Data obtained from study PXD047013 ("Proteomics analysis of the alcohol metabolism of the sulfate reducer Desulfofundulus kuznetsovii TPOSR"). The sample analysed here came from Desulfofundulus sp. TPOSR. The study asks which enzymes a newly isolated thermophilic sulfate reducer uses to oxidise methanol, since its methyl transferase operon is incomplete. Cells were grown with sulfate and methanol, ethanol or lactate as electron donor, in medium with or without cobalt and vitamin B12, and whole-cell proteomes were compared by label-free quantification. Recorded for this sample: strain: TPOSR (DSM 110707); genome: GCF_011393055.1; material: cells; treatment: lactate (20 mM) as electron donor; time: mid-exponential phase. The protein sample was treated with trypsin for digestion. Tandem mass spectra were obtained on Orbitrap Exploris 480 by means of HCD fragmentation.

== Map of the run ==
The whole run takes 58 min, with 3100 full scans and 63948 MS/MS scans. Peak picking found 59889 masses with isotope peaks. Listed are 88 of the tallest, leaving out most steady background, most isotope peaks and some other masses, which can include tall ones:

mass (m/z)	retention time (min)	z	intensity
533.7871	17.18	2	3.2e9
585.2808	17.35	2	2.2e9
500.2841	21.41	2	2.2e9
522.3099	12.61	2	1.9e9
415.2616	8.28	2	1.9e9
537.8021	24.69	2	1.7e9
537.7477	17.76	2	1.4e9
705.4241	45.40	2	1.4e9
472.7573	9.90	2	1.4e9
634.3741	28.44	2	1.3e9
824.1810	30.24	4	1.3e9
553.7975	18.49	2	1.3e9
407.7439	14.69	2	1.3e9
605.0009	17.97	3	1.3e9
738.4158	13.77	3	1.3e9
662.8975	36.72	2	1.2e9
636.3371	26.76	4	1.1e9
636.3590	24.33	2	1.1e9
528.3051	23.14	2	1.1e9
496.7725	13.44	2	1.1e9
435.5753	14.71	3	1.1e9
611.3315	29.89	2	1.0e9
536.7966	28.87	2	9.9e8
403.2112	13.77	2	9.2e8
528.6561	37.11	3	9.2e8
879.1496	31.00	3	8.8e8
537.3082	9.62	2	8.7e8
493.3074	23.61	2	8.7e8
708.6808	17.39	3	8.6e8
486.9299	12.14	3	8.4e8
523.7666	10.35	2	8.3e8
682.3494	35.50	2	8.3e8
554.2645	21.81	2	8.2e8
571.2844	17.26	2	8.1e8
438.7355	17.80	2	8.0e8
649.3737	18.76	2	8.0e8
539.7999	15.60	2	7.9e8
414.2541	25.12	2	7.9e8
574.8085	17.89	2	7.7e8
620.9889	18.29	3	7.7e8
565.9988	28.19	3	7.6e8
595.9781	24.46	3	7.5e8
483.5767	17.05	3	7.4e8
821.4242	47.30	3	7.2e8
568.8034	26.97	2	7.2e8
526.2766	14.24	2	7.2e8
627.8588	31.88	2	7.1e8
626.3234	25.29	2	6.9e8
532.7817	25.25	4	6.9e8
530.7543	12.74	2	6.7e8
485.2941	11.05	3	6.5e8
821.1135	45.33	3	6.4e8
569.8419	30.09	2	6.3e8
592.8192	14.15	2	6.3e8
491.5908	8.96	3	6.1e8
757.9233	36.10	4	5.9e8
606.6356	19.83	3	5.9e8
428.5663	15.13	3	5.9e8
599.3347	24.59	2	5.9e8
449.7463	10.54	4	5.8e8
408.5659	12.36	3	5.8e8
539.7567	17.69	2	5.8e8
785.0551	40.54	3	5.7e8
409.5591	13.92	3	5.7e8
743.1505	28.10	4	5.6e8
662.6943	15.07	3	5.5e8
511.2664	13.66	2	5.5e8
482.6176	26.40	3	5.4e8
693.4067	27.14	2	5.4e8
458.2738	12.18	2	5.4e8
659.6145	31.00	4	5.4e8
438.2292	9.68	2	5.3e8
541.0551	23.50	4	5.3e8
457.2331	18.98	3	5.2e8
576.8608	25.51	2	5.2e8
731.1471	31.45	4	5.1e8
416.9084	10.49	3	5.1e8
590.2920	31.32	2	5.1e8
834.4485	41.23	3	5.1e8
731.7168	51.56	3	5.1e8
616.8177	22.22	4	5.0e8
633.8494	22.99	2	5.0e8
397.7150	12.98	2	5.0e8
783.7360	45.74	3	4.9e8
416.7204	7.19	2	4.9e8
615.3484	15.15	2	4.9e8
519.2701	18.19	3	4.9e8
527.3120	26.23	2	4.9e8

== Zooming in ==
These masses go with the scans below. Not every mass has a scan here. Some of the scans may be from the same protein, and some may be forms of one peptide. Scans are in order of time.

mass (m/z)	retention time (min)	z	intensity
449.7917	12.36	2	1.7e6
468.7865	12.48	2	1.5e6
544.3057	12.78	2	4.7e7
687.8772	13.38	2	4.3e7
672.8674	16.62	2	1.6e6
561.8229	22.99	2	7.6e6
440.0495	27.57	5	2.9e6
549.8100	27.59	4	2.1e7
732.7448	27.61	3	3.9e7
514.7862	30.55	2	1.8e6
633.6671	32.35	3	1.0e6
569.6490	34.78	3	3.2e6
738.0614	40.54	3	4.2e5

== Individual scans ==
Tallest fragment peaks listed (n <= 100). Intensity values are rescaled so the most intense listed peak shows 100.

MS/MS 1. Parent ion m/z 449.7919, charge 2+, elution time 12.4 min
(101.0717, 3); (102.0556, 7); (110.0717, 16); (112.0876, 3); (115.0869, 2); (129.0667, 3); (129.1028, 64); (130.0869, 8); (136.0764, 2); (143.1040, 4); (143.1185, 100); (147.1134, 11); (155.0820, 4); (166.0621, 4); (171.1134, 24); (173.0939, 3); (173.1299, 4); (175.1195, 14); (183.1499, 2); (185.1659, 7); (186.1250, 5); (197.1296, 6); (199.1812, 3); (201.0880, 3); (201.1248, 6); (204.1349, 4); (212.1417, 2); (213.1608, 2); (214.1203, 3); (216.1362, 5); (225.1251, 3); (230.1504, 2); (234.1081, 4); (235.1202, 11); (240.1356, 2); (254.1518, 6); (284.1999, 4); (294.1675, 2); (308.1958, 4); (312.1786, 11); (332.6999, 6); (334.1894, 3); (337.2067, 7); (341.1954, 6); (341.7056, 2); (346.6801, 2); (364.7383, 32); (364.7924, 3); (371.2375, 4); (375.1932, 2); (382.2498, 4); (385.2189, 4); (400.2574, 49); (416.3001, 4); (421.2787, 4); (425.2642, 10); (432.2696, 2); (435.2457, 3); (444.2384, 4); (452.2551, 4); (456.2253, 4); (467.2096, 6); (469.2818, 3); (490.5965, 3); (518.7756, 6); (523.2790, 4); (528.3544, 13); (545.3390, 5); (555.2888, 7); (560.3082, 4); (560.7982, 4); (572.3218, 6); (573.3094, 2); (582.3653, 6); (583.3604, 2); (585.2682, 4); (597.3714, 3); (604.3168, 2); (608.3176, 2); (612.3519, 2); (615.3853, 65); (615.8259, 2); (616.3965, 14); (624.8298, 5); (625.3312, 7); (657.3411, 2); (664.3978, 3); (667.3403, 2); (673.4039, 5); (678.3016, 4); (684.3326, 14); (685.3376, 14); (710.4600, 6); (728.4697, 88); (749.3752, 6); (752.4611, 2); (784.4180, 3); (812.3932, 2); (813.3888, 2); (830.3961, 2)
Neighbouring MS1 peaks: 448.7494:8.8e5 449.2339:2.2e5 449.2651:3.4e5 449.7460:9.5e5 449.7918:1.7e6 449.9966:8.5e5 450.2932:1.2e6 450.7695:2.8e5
Top hit: GILSKPGVK
Confidence: 98%
Peak assignments:
129.1028,y1-H2O+
130.0869,y1-NH3+
143.1185,a2+
147.1134,y1+
155.0820,int. PG
171.1134,b2+
173.1299,int. LS-CO
201.1248,int. LS
216.1362,int. SK
254.1518,int. PGV
284.1999,b3+
308.1958,y6++
364.7383,y7++
400.2574,y4+
421.2787,y8++
528.3544,y5+
597.3714,y6-H2O+
615.3853,y6+
710.4600,y7-H2O+
728.4697,y7+
Probable co-eluting peptide: TKPHVNVGTIGHVDHGK/4 at m/z 449.75, with y2+ 204.1349, b2+ 230.1504, y3+ 341.1954, y4+ 456.2253, y5+ 555.2888, y7+ 749.3752

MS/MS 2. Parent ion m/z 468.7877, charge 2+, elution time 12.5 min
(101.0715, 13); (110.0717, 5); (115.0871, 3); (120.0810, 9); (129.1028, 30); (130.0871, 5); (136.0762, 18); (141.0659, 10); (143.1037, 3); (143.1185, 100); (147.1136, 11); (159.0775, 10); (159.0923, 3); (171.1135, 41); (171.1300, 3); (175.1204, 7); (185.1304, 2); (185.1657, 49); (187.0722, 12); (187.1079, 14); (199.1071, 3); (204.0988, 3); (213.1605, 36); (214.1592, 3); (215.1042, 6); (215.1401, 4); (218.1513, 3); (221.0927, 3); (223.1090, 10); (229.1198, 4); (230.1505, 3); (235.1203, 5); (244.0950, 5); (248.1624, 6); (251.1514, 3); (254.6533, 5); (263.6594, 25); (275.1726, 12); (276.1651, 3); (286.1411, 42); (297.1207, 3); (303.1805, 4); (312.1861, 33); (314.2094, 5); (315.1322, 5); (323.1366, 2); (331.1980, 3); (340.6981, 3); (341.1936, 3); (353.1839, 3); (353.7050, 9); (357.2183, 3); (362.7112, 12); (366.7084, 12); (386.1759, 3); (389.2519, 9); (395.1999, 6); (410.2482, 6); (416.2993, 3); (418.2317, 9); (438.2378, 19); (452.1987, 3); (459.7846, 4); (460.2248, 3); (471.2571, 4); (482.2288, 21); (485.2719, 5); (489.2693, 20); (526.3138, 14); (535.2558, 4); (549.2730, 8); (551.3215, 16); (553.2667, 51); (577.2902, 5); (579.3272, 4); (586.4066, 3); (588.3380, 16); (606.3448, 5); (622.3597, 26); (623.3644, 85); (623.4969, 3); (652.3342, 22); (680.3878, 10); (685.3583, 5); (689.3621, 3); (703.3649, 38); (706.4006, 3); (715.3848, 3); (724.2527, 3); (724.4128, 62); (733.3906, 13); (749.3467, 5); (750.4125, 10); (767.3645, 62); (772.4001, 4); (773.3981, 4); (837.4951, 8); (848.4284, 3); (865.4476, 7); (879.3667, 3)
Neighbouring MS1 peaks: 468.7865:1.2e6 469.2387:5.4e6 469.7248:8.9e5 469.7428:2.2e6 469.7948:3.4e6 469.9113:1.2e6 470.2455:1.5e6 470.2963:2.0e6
Top hit: VITPHTLR
Confidence: 99%
Peak assignments:
110.0717,imm(H)
175.1204,y1+
185.1657,a2+
213.1605,b2+
254.6533,y4-H2O++
263.6594,y4++
303.1805,y5-H2O++
312.1861,y5++
314.2094,b3+
353.7050,y6-H2O++
362.7112,y6++
389.2519,y3+
410.2482,y7-H2O++
459.7846,precursor-H2O++
526.3138,y4+
623.3644,y5+
706.4006,y6-H2O+
724.4128,y6+
837.4951,y7+
Probable co-eluting peptide: ADQALYGAK/2 at m/z 468.75, with y1+ 147.1136, b2+ 187.0722, y2+ 218.1513, y3+ 275.1726, b3+ 315.1322, y4+ 438.2378, y5+ 551.3215, y6+ 622.3597, y7+ 750.4125, y8+ 865.4476

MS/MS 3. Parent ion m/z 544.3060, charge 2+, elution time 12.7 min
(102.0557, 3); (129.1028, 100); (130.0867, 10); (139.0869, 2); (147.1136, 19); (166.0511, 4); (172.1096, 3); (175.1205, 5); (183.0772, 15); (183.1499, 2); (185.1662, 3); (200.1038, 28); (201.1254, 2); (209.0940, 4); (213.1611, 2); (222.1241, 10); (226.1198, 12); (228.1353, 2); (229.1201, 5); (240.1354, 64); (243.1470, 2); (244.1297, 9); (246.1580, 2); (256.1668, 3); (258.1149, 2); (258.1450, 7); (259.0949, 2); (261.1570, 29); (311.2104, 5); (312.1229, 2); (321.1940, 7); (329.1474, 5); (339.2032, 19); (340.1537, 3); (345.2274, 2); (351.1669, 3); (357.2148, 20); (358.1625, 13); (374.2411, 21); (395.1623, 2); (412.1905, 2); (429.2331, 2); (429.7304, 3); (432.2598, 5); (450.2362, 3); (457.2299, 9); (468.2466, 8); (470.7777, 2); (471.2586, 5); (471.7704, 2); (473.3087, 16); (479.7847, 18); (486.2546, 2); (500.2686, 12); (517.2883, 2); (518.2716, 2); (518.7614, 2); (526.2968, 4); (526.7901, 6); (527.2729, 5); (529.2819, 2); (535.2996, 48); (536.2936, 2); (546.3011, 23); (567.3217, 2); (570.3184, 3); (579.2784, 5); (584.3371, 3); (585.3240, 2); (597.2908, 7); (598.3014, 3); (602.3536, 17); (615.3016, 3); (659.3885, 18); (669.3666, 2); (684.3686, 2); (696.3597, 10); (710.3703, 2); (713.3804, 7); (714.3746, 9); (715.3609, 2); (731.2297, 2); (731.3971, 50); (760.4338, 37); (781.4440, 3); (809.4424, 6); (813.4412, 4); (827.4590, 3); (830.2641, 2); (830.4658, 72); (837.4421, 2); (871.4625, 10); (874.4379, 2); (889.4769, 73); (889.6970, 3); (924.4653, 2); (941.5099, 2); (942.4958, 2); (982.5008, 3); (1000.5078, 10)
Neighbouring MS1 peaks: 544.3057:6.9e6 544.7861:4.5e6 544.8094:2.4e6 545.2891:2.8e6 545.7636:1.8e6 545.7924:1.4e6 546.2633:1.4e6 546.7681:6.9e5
Top hit: EKVEEVLNK
Confidence: 99%
Peak assignments:
102.0557,a1+
129.1028,y1-H2O+
130.0867,y1-NH3+
147.1136,y1+
185.1662,int. VL-CO
201.1254,int. VE-CO
213.1611,int. VL
228.1353,int. LN
229.1201,int. VE
240.1354,b2-H2O+
243.1470,y2-H2O+
244.1297,y2-NH3+
258.1450,b2+
259.0949,int. EE
261.1570,y2+
339.2032,b3-H2O+
340.1537,int. VEE-H2O
357.2148,b3+
358.1625,int. VEE
374.2411,y3+
457.2299,int. VEEV
468.2466,b4-H2O+
470.7777,y8-H2O++
473.3087,y4+
479.7847,y8++
486.2546,b4+
535.2996,precursor-H2O++
584.3371,y5-H2O+
585.3240,y5-NH3+
597.2908,b5-H2O+
602.3536,y5+
615.3016,b5+
696.3597,b6-H2O+
713.3804,y6-H2O+
714.3746,b6+
731.3971,y6+
809.4424,b7-H2O+
813.4412,y7-NH3+
827.4590,b7+
830.4658,y7+
924.4653,b8-NH3+
Probable co-eluting peptide: AQETINSVAR/2 at m/z 544.79, with y1+ 175.1205, b2+ 200.1038, y2+ 246.1580, b3+ 329.1474, y3+ 345.2274, y4+ 432.2598, y5+ 546.3011, y6+ 659.3885, y7+ 760.4338, y8+ 889.4769

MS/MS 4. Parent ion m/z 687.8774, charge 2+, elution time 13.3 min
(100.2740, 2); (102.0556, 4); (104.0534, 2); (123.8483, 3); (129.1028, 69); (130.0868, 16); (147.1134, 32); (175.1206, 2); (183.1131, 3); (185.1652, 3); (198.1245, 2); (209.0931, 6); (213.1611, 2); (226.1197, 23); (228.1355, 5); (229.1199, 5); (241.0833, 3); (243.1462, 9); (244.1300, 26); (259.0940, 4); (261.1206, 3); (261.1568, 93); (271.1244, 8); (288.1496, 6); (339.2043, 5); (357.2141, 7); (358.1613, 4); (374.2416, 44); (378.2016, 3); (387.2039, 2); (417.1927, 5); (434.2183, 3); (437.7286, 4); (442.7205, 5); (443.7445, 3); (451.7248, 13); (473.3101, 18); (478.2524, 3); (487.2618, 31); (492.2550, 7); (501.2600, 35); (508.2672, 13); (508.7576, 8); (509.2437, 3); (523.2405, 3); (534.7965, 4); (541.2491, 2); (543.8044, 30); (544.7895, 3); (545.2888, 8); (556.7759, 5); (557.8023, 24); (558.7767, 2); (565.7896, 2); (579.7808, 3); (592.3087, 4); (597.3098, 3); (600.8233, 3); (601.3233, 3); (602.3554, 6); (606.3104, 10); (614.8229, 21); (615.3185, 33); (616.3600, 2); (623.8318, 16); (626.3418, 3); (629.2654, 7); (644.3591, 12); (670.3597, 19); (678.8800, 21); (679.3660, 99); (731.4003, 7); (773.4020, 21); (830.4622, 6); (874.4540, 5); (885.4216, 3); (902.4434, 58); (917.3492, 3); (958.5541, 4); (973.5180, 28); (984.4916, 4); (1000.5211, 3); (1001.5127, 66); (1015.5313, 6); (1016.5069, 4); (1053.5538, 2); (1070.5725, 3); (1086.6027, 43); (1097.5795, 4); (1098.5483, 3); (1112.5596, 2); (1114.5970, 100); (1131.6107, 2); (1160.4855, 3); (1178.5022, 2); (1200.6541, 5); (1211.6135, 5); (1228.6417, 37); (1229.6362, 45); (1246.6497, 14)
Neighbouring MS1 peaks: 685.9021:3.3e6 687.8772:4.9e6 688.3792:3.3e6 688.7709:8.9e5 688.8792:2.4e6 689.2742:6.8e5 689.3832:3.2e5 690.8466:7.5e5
Compared with scan 3, the neutral mass is about 287.14 Da heavier. The peaks in common include that scan's y1+, y2+, y3+, y4+, y5+, y6+ and y7+. Shifted by that mass: that scan's b2+ to 545.2888 (b4+ here), b3+ to 644.3591 (b5+ here), b4+ to 773.4020 (b6+ here), b5+ to 902.4434 (b7+ here), b6+ to 1001.5127 (b8+ here).
Top hit: MREKVEEVLNK
Confidence: 98%
Peak assignments:
102.0556,imm(E)
104.0534,imm(M)
129.1028,y1-H2O+
130.0868,y1-NH3+
147.1134,y1+
185.1652,int. VL-CO
213.1611,int. VL
228.1355,int. LN
229.1199,int. VE
241.0833,int. EE-H2O
243.1462,y2-H2O+
244.1300,y2-NH3+
259.0940,int. EE
261.1568,y2+
271.1244,b2-NH3+
288.1496,b2+
357.2141,y3-NH3+
358.1613,int. VEE
374.2416,y3+
378.2016,b6-H2O++
387.2039,b6++
417.1927,b3+
442.7205,b7-H2O++
451.7248,b7++
473.3101,y4+
492.2550,b8-H2O++
501.2600,b8++
545.2888,b4+
557.8023,b9++
602.3554,y5+
606.3104,b10-NH3++
614.8229,b10++
616.3600,a5+
626.3418,b5-H2O+
644.3591,b5+
679.3660,precursor-NH3++
731.4003,y6+
773.4020,b6+
830.4622,y7+
874.4540,a7+
885.4216,b7-NH3+
902.4434,b7+
958.5541,y8+
973.5180,a8+
984.4916,b8-NH3+
1001.5127,b8+
1070.5725,y9-NH3+
1086.6027,a9+
1097.5795,b9-NH3+
1114.5970,b9+
1211.6135,b10-NH3+
1228.6417,b10+
1229.6362,b10+ iso1

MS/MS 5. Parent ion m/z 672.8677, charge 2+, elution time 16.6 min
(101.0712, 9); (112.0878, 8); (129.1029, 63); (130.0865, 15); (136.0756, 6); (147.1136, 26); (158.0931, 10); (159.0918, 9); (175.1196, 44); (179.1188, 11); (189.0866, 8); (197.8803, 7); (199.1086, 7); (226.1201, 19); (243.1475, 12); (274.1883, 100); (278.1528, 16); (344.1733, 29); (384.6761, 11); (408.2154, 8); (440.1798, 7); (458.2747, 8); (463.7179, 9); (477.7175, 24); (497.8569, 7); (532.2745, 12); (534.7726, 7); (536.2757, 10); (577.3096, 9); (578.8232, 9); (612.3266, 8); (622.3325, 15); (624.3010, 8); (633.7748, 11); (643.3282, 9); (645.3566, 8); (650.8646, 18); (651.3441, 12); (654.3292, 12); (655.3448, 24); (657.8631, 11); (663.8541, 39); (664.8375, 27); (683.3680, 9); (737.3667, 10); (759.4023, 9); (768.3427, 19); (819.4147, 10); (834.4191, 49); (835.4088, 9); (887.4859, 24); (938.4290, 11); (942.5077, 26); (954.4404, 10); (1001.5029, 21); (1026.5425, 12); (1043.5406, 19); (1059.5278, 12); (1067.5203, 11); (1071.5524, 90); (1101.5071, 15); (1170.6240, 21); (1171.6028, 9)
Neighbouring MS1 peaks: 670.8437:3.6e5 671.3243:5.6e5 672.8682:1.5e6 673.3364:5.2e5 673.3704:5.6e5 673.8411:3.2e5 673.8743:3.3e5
Top hit: STLRQNLEEVR
Confidence: 99%
Peak assignments:
101.0712,imm(Q)
112.0878,imm(R-NH3)
158.0931,y1-NH3+
175.1196,y1+
189.0866,b2+
274.1883,y2+
458.2747,b4+
532.2745,y4+
536.2757,b9++
578.8232,y9++
645.3566,y5+
663.8541,precursor-H2O++
759.4023,y6+
942.5077,b8+
1026.5425,y8-NH3+
1043.5406,y8+
1071.5524,b9+
1170.6240,b10+

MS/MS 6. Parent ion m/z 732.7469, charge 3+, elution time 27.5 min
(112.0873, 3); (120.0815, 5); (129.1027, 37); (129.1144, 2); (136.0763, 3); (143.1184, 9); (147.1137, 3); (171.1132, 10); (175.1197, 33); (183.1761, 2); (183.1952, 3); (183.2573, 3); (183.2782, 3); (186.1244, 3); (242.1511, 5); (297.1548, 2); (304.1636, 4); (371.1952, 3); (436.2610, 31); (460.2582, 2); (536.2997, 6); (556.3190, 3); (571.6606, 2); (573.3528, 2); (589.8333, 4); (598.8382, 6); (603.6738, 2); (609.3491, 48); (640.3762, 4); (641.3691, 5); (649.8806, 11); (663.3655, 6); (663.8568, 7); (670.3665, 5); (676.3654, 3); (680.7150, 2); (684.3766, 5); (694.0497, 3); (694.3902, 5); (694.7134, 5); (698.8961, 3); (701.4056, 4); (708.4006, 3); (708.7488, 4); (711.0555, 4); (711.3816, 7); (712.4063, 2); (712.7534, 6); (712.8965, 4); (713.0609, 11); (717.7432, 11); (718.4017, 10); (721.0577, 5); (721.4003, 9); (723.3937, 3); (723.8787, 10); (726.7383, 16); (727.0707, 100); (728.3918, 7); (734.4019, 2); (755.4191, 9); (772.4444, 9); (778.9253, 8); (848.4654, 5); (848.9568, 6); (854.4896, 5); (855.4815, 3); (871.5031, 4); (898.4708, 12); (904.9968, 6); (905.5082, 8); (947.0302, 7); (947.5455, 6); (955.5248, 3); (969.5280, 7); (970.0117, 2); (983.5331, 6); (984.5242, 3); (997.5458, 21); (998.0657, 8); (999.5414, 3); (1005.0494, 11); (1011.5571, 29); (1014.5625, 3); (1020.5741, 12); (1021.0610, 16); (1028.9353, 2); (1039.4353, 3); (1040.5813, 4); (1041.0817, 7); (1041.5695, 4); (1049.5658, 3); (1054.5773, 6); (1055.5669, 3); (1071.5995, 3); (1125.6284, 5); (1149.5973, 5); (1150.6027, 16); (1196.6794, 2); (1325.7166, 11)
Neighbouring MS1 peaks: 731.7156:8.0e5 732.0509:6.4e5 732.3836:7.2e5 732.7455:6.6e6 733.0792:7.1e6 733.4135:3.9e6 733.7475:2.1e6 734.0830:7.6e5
Top hit: VAAEIREEVKAEVAQLRER
Confidence: 99%
Peak assignments:
112.0873,imm(R-NH3)
129.1144,imm(R)
143.1184,a2+
171.1132,b2+
175.1197,y1+
242.1511,b3+
304.1636,y2+
371.1952,b4+
436.2610,y7++
460.2582,y3+
536.2997,y9++
556.3190,y4-NH3+
573.3528,y4+
589.8333,b11-H2O++
598.8382,b11++
640.3762,b6+
641.3691,y11-NH3++
649.8806,y11++
663.3655,b12++
684.3766,y5-NH3+
701.4056,y5+
712.8965,b13++
726.7383,precursor-H2O+++
727.0707,precursor-NH3+++
755.4191,y6-NH3+
772.4444,y6+
778.9253,y13++
848.4654,y14-NH3++
854.4896,y7-NH3+
871.5031,y7+
898.4708,b8+
904.9968,y15-NH3++
947.0302,b17++
969.5280,y16-NH3++
983.5331,y8-NH3+
997.5458,b9+
1005.0494,y17-NH3++
1011.5571,b18++
1040.5813,y18-NH3++
1041.0817,y18-NH3++ iso1
1054.5773,y9-NH3+
1071.5995,y9+
1125.6284,b10+
1196.6794,b11+
1325.7166,b12+

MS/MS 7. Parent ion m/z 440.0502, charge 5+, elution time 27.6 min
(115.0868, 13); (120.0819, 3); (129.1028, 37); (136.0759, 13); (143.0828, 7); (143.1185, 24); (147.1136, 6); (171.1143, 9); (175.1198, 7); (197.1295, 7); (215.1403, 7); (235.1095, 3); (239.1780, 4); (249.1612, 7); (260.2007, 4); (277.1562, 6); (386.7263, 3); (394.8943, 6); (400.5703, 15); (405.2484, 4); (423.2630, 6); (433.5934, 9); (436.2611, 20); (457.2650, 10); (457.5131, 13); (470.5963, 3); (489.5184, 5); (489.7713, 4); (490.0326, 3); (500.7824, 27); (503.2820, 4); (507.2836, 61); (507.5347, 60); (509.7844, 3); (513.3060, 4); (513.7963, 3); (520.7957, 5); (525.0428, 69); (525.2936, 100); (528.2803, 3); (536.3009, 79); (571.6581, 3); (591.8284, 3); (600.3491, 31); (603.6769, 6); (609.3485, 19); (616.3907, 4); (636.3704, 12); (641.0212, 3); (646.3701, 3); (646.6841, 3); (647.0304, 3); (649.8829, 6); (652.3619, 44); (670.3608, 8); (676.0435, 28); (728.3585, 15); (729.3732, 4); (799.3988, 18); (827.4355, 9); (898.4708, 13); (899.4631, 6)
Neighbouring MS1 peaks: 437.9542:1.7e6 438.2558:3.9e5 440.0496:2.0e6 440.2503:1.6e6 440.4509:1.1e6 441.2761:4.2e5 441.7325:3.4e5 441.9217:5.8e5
Same neutral mass as scan 6, at another charge and at about the same time. The peaks in common include that scan's b2+, b8+, y1+, y7++, y9++ and y11++.
Top hit: VAAEIREEVKAEVAQLRER
Confidence: 99%
Peak assignments:
143.1185,a2+
171.1143,b2+
175.1198,y1+
386.7263,y6++
400.5703,y10+++
433.5934,y11+++
436.2611,y7++
500.7824,y8++
528.2803,int. EIRE
536.3009,y9++
571.6581,y14+++
600.3491,y10++
609.3485,y15+++
649.8829,y11++
652.3619,y16+++
676.0435,y17+++
898.4708,b8+

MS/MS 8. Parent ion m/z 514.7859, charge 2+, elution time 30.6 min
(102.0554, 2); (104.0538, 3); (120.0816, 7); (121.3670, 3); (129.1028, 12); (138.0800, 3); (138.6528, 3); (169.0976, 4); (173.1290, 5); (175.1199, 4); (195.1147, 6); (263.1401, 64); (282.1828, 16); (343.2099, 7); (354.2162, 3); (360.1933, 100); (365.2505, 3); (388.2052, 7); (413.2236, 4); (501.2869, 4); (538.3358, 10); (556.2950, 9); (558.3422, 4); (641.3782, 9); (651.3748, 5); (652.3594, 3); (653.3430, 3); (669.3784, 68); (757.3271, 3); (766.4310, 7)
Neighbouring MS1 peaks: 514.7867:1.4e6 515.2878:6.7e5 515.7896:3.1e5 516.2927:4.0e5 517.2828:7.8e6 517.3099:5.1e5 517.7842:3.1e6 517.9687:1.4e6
Top hit: KQMPALPPF
Confidence: 99%
Peak assignments:
104.0538,imm(M)
120.0816,imm(F)
169.0976,int. PA
195.1147,int. PP
263.1401,y2+
282.1828,int. PAL
360.1933,y3+
388.2052,b3+
413.2236,int. MPAL
556.2950,b5+
669.3784,b6+
766.4310,b7+

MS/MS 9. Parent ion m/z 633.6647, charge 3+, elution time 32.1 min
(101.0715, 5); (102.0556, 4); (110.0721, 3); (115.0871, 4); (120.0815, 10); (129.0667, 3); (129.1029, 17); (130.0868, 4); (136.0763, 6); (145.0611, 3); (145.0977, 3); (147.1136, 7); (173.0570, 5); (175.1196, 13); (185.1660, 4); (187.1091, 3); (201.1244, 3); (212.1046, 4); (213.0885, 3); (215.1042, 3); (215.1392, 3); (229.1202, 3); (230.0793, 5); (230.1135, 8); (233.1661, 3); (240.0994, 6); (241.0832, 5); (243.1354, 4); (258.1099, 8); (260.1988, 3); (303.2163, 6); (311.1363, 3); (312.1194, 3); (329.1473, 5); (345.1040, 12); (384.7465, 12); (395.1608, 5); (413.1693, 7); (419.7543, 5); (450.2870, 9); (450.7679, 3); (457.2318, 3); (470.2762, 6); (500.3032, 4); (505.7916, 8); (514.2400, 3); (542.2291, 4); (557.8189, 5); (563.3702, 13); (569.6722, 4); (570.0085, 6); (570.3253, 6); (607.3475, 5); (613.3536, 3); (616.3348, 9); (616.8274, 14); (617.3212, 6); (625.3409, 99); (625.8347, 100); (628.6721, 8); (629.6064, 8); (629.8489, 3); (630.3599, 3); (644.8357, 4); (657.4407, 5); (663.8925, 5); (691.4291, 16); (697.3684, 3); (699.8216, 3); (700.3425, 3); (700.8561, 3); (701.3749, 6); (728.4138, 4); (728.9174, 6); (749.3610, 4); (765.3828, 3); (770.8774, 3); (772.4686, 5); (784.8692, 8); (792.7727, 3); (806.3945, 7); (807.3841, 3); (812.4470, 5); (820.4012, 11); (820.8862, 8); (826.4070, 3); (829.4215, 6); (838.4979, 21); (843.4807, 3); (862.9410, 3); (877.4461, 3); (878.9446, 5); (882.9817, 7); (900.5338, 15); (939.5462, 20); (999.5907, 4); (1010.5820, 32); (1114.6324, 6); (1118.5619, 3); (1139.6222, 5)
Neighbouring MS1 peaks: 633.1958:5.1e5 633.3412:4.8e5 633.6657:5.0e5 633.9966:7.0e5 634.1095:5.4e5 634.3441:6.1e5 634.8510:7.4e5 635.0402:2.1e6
Top hit: DGGDVELVDVGADGVVKVR
Confidence: 90%
Peak assignments:
102.0556,imm(E)
145.0611,a2+
173.0570,b2+
175.1196,y1+
230.0793,b3+
345.1040,b4+
450.7679,y9++
500.3032,y10++
557.8189,y11++
607.3475,y12++
657.4407,y6+
663.8925,y13++
728.4138,y14++
728.9174,y14++ iso1
772.4686,y7+
862.9410,b18++
900.5338,y9+
999.5907,y10+
1114.6324,y11+

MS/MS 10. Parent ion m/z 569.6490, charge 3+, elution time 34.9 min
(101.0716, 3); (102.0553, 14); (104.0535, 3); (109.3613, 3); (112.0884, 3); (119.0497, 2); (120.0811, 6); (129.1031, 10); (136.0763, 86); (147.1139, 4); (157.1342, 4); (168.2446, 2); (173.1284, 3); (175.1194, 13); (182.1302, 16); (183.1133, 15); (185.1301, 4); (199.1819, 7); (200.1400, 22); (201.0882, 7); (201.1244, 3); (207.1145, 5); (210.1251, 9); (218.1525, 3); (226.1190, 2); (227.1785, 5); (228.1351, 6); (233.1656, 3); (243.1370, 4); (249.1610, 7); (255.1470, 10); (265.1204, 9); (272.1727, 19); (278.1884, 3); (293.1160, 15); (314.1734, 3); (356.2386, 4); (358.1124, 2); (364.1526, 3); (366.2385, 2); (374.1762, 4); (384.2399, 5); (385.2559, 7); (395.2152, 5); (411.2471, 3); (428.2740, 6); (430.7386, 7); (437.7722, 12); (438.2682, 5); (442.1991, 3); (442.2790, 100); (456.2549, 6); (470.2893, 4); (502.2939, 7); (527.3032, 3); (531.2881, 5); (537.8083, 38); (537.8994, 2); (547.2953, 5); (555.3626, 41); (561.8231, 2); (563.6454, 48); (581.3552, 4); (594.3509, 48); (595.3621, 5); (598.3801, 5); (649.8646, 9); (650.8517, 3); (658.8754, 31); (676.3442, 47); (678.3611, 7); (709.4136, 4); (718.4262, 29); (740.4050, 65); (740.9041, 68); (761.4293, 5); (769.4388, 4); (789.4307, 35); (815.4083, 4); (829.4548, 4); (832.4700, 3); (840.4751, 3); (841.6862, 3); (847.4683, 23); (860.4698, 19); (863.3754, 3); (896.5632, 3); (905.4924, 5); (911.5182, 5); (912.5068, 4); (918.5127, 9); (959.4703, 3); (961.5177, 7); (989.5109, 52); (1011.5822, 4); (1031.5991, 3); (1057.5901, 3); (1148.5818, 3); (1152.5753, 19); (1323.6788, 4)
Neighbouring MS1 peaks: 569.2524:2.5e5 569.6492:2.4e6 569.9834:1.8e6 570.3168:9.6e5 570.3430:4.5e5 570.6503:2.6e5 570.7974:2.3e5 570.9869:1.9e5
Top hit: RQVYELAEYLGIPR
Confidence: 99%
Peak assignments:
101.0716,imm(Q)
102.0553,imm(E)
112.0884,imm(R-NH3)
136.0763,imm(Y)
157.1342,int. LA-CO
175.1194,y1+
185.1301,int. LA
200.1400,int. QV-CO
201.0882,int. AE
228.1351,int. QV
243.1370,int. EL
255.1470,y2-NH3+
265.1204,int. YE-CO
272.1727,y2+
278.1884,y5++
293.1160,int. YE
314.1734,int. ELA
356.2386,a3+
364.1526,int. AEY
384.2399,b3+
385.2559,y3+
395.2152,b6++
430.7386,b7++
442.2790,y4+
547.2953,b4+
555.3626,y5+
563.6454,precursor-H2O+++
676.3442,b5+
718.4262,y6+
761.4293,a6+
789.4307,b6+
829.4548,y7-H2O+
832.4700,a7+
847.4683,y7+
860.4698,b7+
918.5127,y8+
961.5177,a8+
989.5109,b8+
1031.5991,y9+
1152.5753,b9+
1323.6788,y11+

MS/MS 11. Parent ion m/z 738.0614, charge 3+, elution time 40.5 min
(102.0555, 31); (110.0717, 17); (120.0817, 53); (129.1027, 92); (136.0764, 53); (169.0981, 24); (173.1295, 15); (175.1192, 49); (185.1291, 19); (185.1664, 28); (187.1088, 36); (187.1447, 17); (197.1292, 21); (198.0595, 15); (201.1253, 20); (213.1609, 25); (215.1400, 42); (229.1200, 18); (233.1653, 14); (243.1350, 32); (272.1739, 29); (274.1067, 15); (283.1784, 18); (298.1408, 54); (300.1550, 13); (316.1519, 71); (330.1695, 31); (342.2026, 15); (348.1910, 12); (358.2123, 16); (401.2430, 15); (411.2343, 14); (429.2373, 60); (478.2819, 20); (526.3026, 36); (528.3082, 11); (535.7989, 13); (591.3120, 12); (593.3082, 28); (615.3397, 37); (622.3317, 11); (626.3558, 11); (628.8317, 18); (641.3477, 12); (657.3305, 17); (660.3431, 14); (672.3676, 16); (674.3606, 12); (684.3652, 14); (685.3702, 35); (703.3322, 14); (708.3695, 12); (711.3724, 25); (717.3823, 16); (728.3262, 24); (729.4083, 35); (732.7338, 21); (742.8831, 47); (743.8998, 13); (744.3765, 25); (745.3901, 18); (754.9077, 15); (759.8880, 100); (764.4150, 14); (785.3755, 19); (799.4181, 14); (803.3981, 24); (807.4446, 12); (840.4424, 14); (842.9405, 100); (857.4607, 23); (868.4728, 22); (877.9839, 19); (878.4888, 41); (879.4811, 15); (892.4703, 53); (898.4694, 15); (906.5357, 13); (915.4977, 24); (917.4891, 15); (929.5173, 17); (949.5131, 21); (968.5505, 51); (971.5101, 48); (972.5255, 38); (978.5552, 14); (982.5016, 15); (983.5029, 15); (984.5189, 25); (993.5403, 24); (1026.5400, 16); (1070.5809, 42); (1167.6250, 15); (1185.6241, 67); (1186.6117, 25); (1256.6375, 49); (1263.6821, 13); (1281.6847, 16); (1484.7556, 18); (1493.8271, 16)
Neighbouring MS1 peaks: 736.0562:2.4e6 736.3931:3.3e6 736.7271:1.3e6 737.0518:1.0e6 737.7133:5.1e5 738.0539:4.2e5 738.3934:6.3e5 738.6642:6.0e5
Top hit: VSELVSLDLADVNLEHGFVR
Confidence: 99%
Peak assignments:
102.0555,imm(E)
110.0717,imm(H)
120.0817,imm(F)
169.0981,b2-H2O+
175.1192,y1+
187.1088,b2+
298.1408,b3-H2O+
300.1550,int. DLA
316.1519,b3+
330.1695,int. SEL
342.2026,int. ELV
401.2430,a4+
411.2343,b4-H2O+
429.2373,b4+
478.2819,y4+
528.3082,b5+
535.7989,y9++
593.3082,y10++
615.3397,b6+
628.8317,y11++
685.3702,y12++
742.8831,y13++
744.3765,y6+
799.4181,y14++
840.4424,y7-NH3+
842.9405,y15++
857.4607,y7+
892.4703,y16++
971.5101,y8+
1070.5809,y9+
1185.6241,y10+
1256.6375,y11+
1484.7556,y13+

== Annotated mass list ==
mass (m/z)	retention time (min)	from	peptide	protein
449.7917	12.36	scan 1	GILSKPGVK	Citryl-CoA synthetase large subunit (A0A1M6BKV7)
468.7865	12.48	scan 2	VITPHTLR	xerD
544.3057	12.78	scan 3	EKVEEVLNK	NifU-like domain-containing protein (A0A1M6IIW1)
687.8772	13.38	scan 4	MREKVEEVLNK	NifU-like domain-containing protein (A0A1M6IIW1)
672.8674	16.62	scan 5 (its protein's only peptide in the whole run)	STLRQNLEEVR	Nucleotidyltransferase domain-containing protein (A0A1M6JS97) (rests on one peptide)
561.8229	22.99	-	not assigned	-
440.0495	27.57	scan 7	VAAEIREEVKAEVAQLRER	folD
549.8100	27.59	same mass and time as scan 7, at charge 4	VAAEIREEVKAEVAQLRER	folD
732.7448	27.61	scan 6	VAAEIREEVKAEVAQLRER	folD
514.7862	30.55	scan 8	KQMPALPPF	nadE
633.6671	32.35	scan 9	DGGDVELVDVGADGVVKVR	NifU-like domain-containing protein (A0A1M6IIW1)
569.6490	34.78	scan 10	RQVYELAEYLGIPR	nadE
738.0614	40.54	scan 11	VSELVSLDLADVNLEHGFVR	xerD

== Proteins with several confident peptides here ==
- Scans 2 and 11: 2 peptides of Tyrosine recombinase XerD (xerD, A0A1M6I806, Desulfofundulus thermosubterraneus). These scans cover residues 146-165 and 236-243 of its 294 residues.
- Scans 3, 4 and 9: 3 peptides of NifU-like domain-containing protein (SAMN02745219_02344, A0A1M6IIW1, Desulfofundulus thermosubterraneus). These scans cover residues 1-11 and 19-37 of its 44 residues.
- Scans 8 and 10: 2 peptides of NH(3)-dependent NAD(+) synthetase (nadE, A0A1M6H6M7, Desulfofundulus thermosubterraneus). These scans cover residues 163-176 and 232-240 of its 240 residues.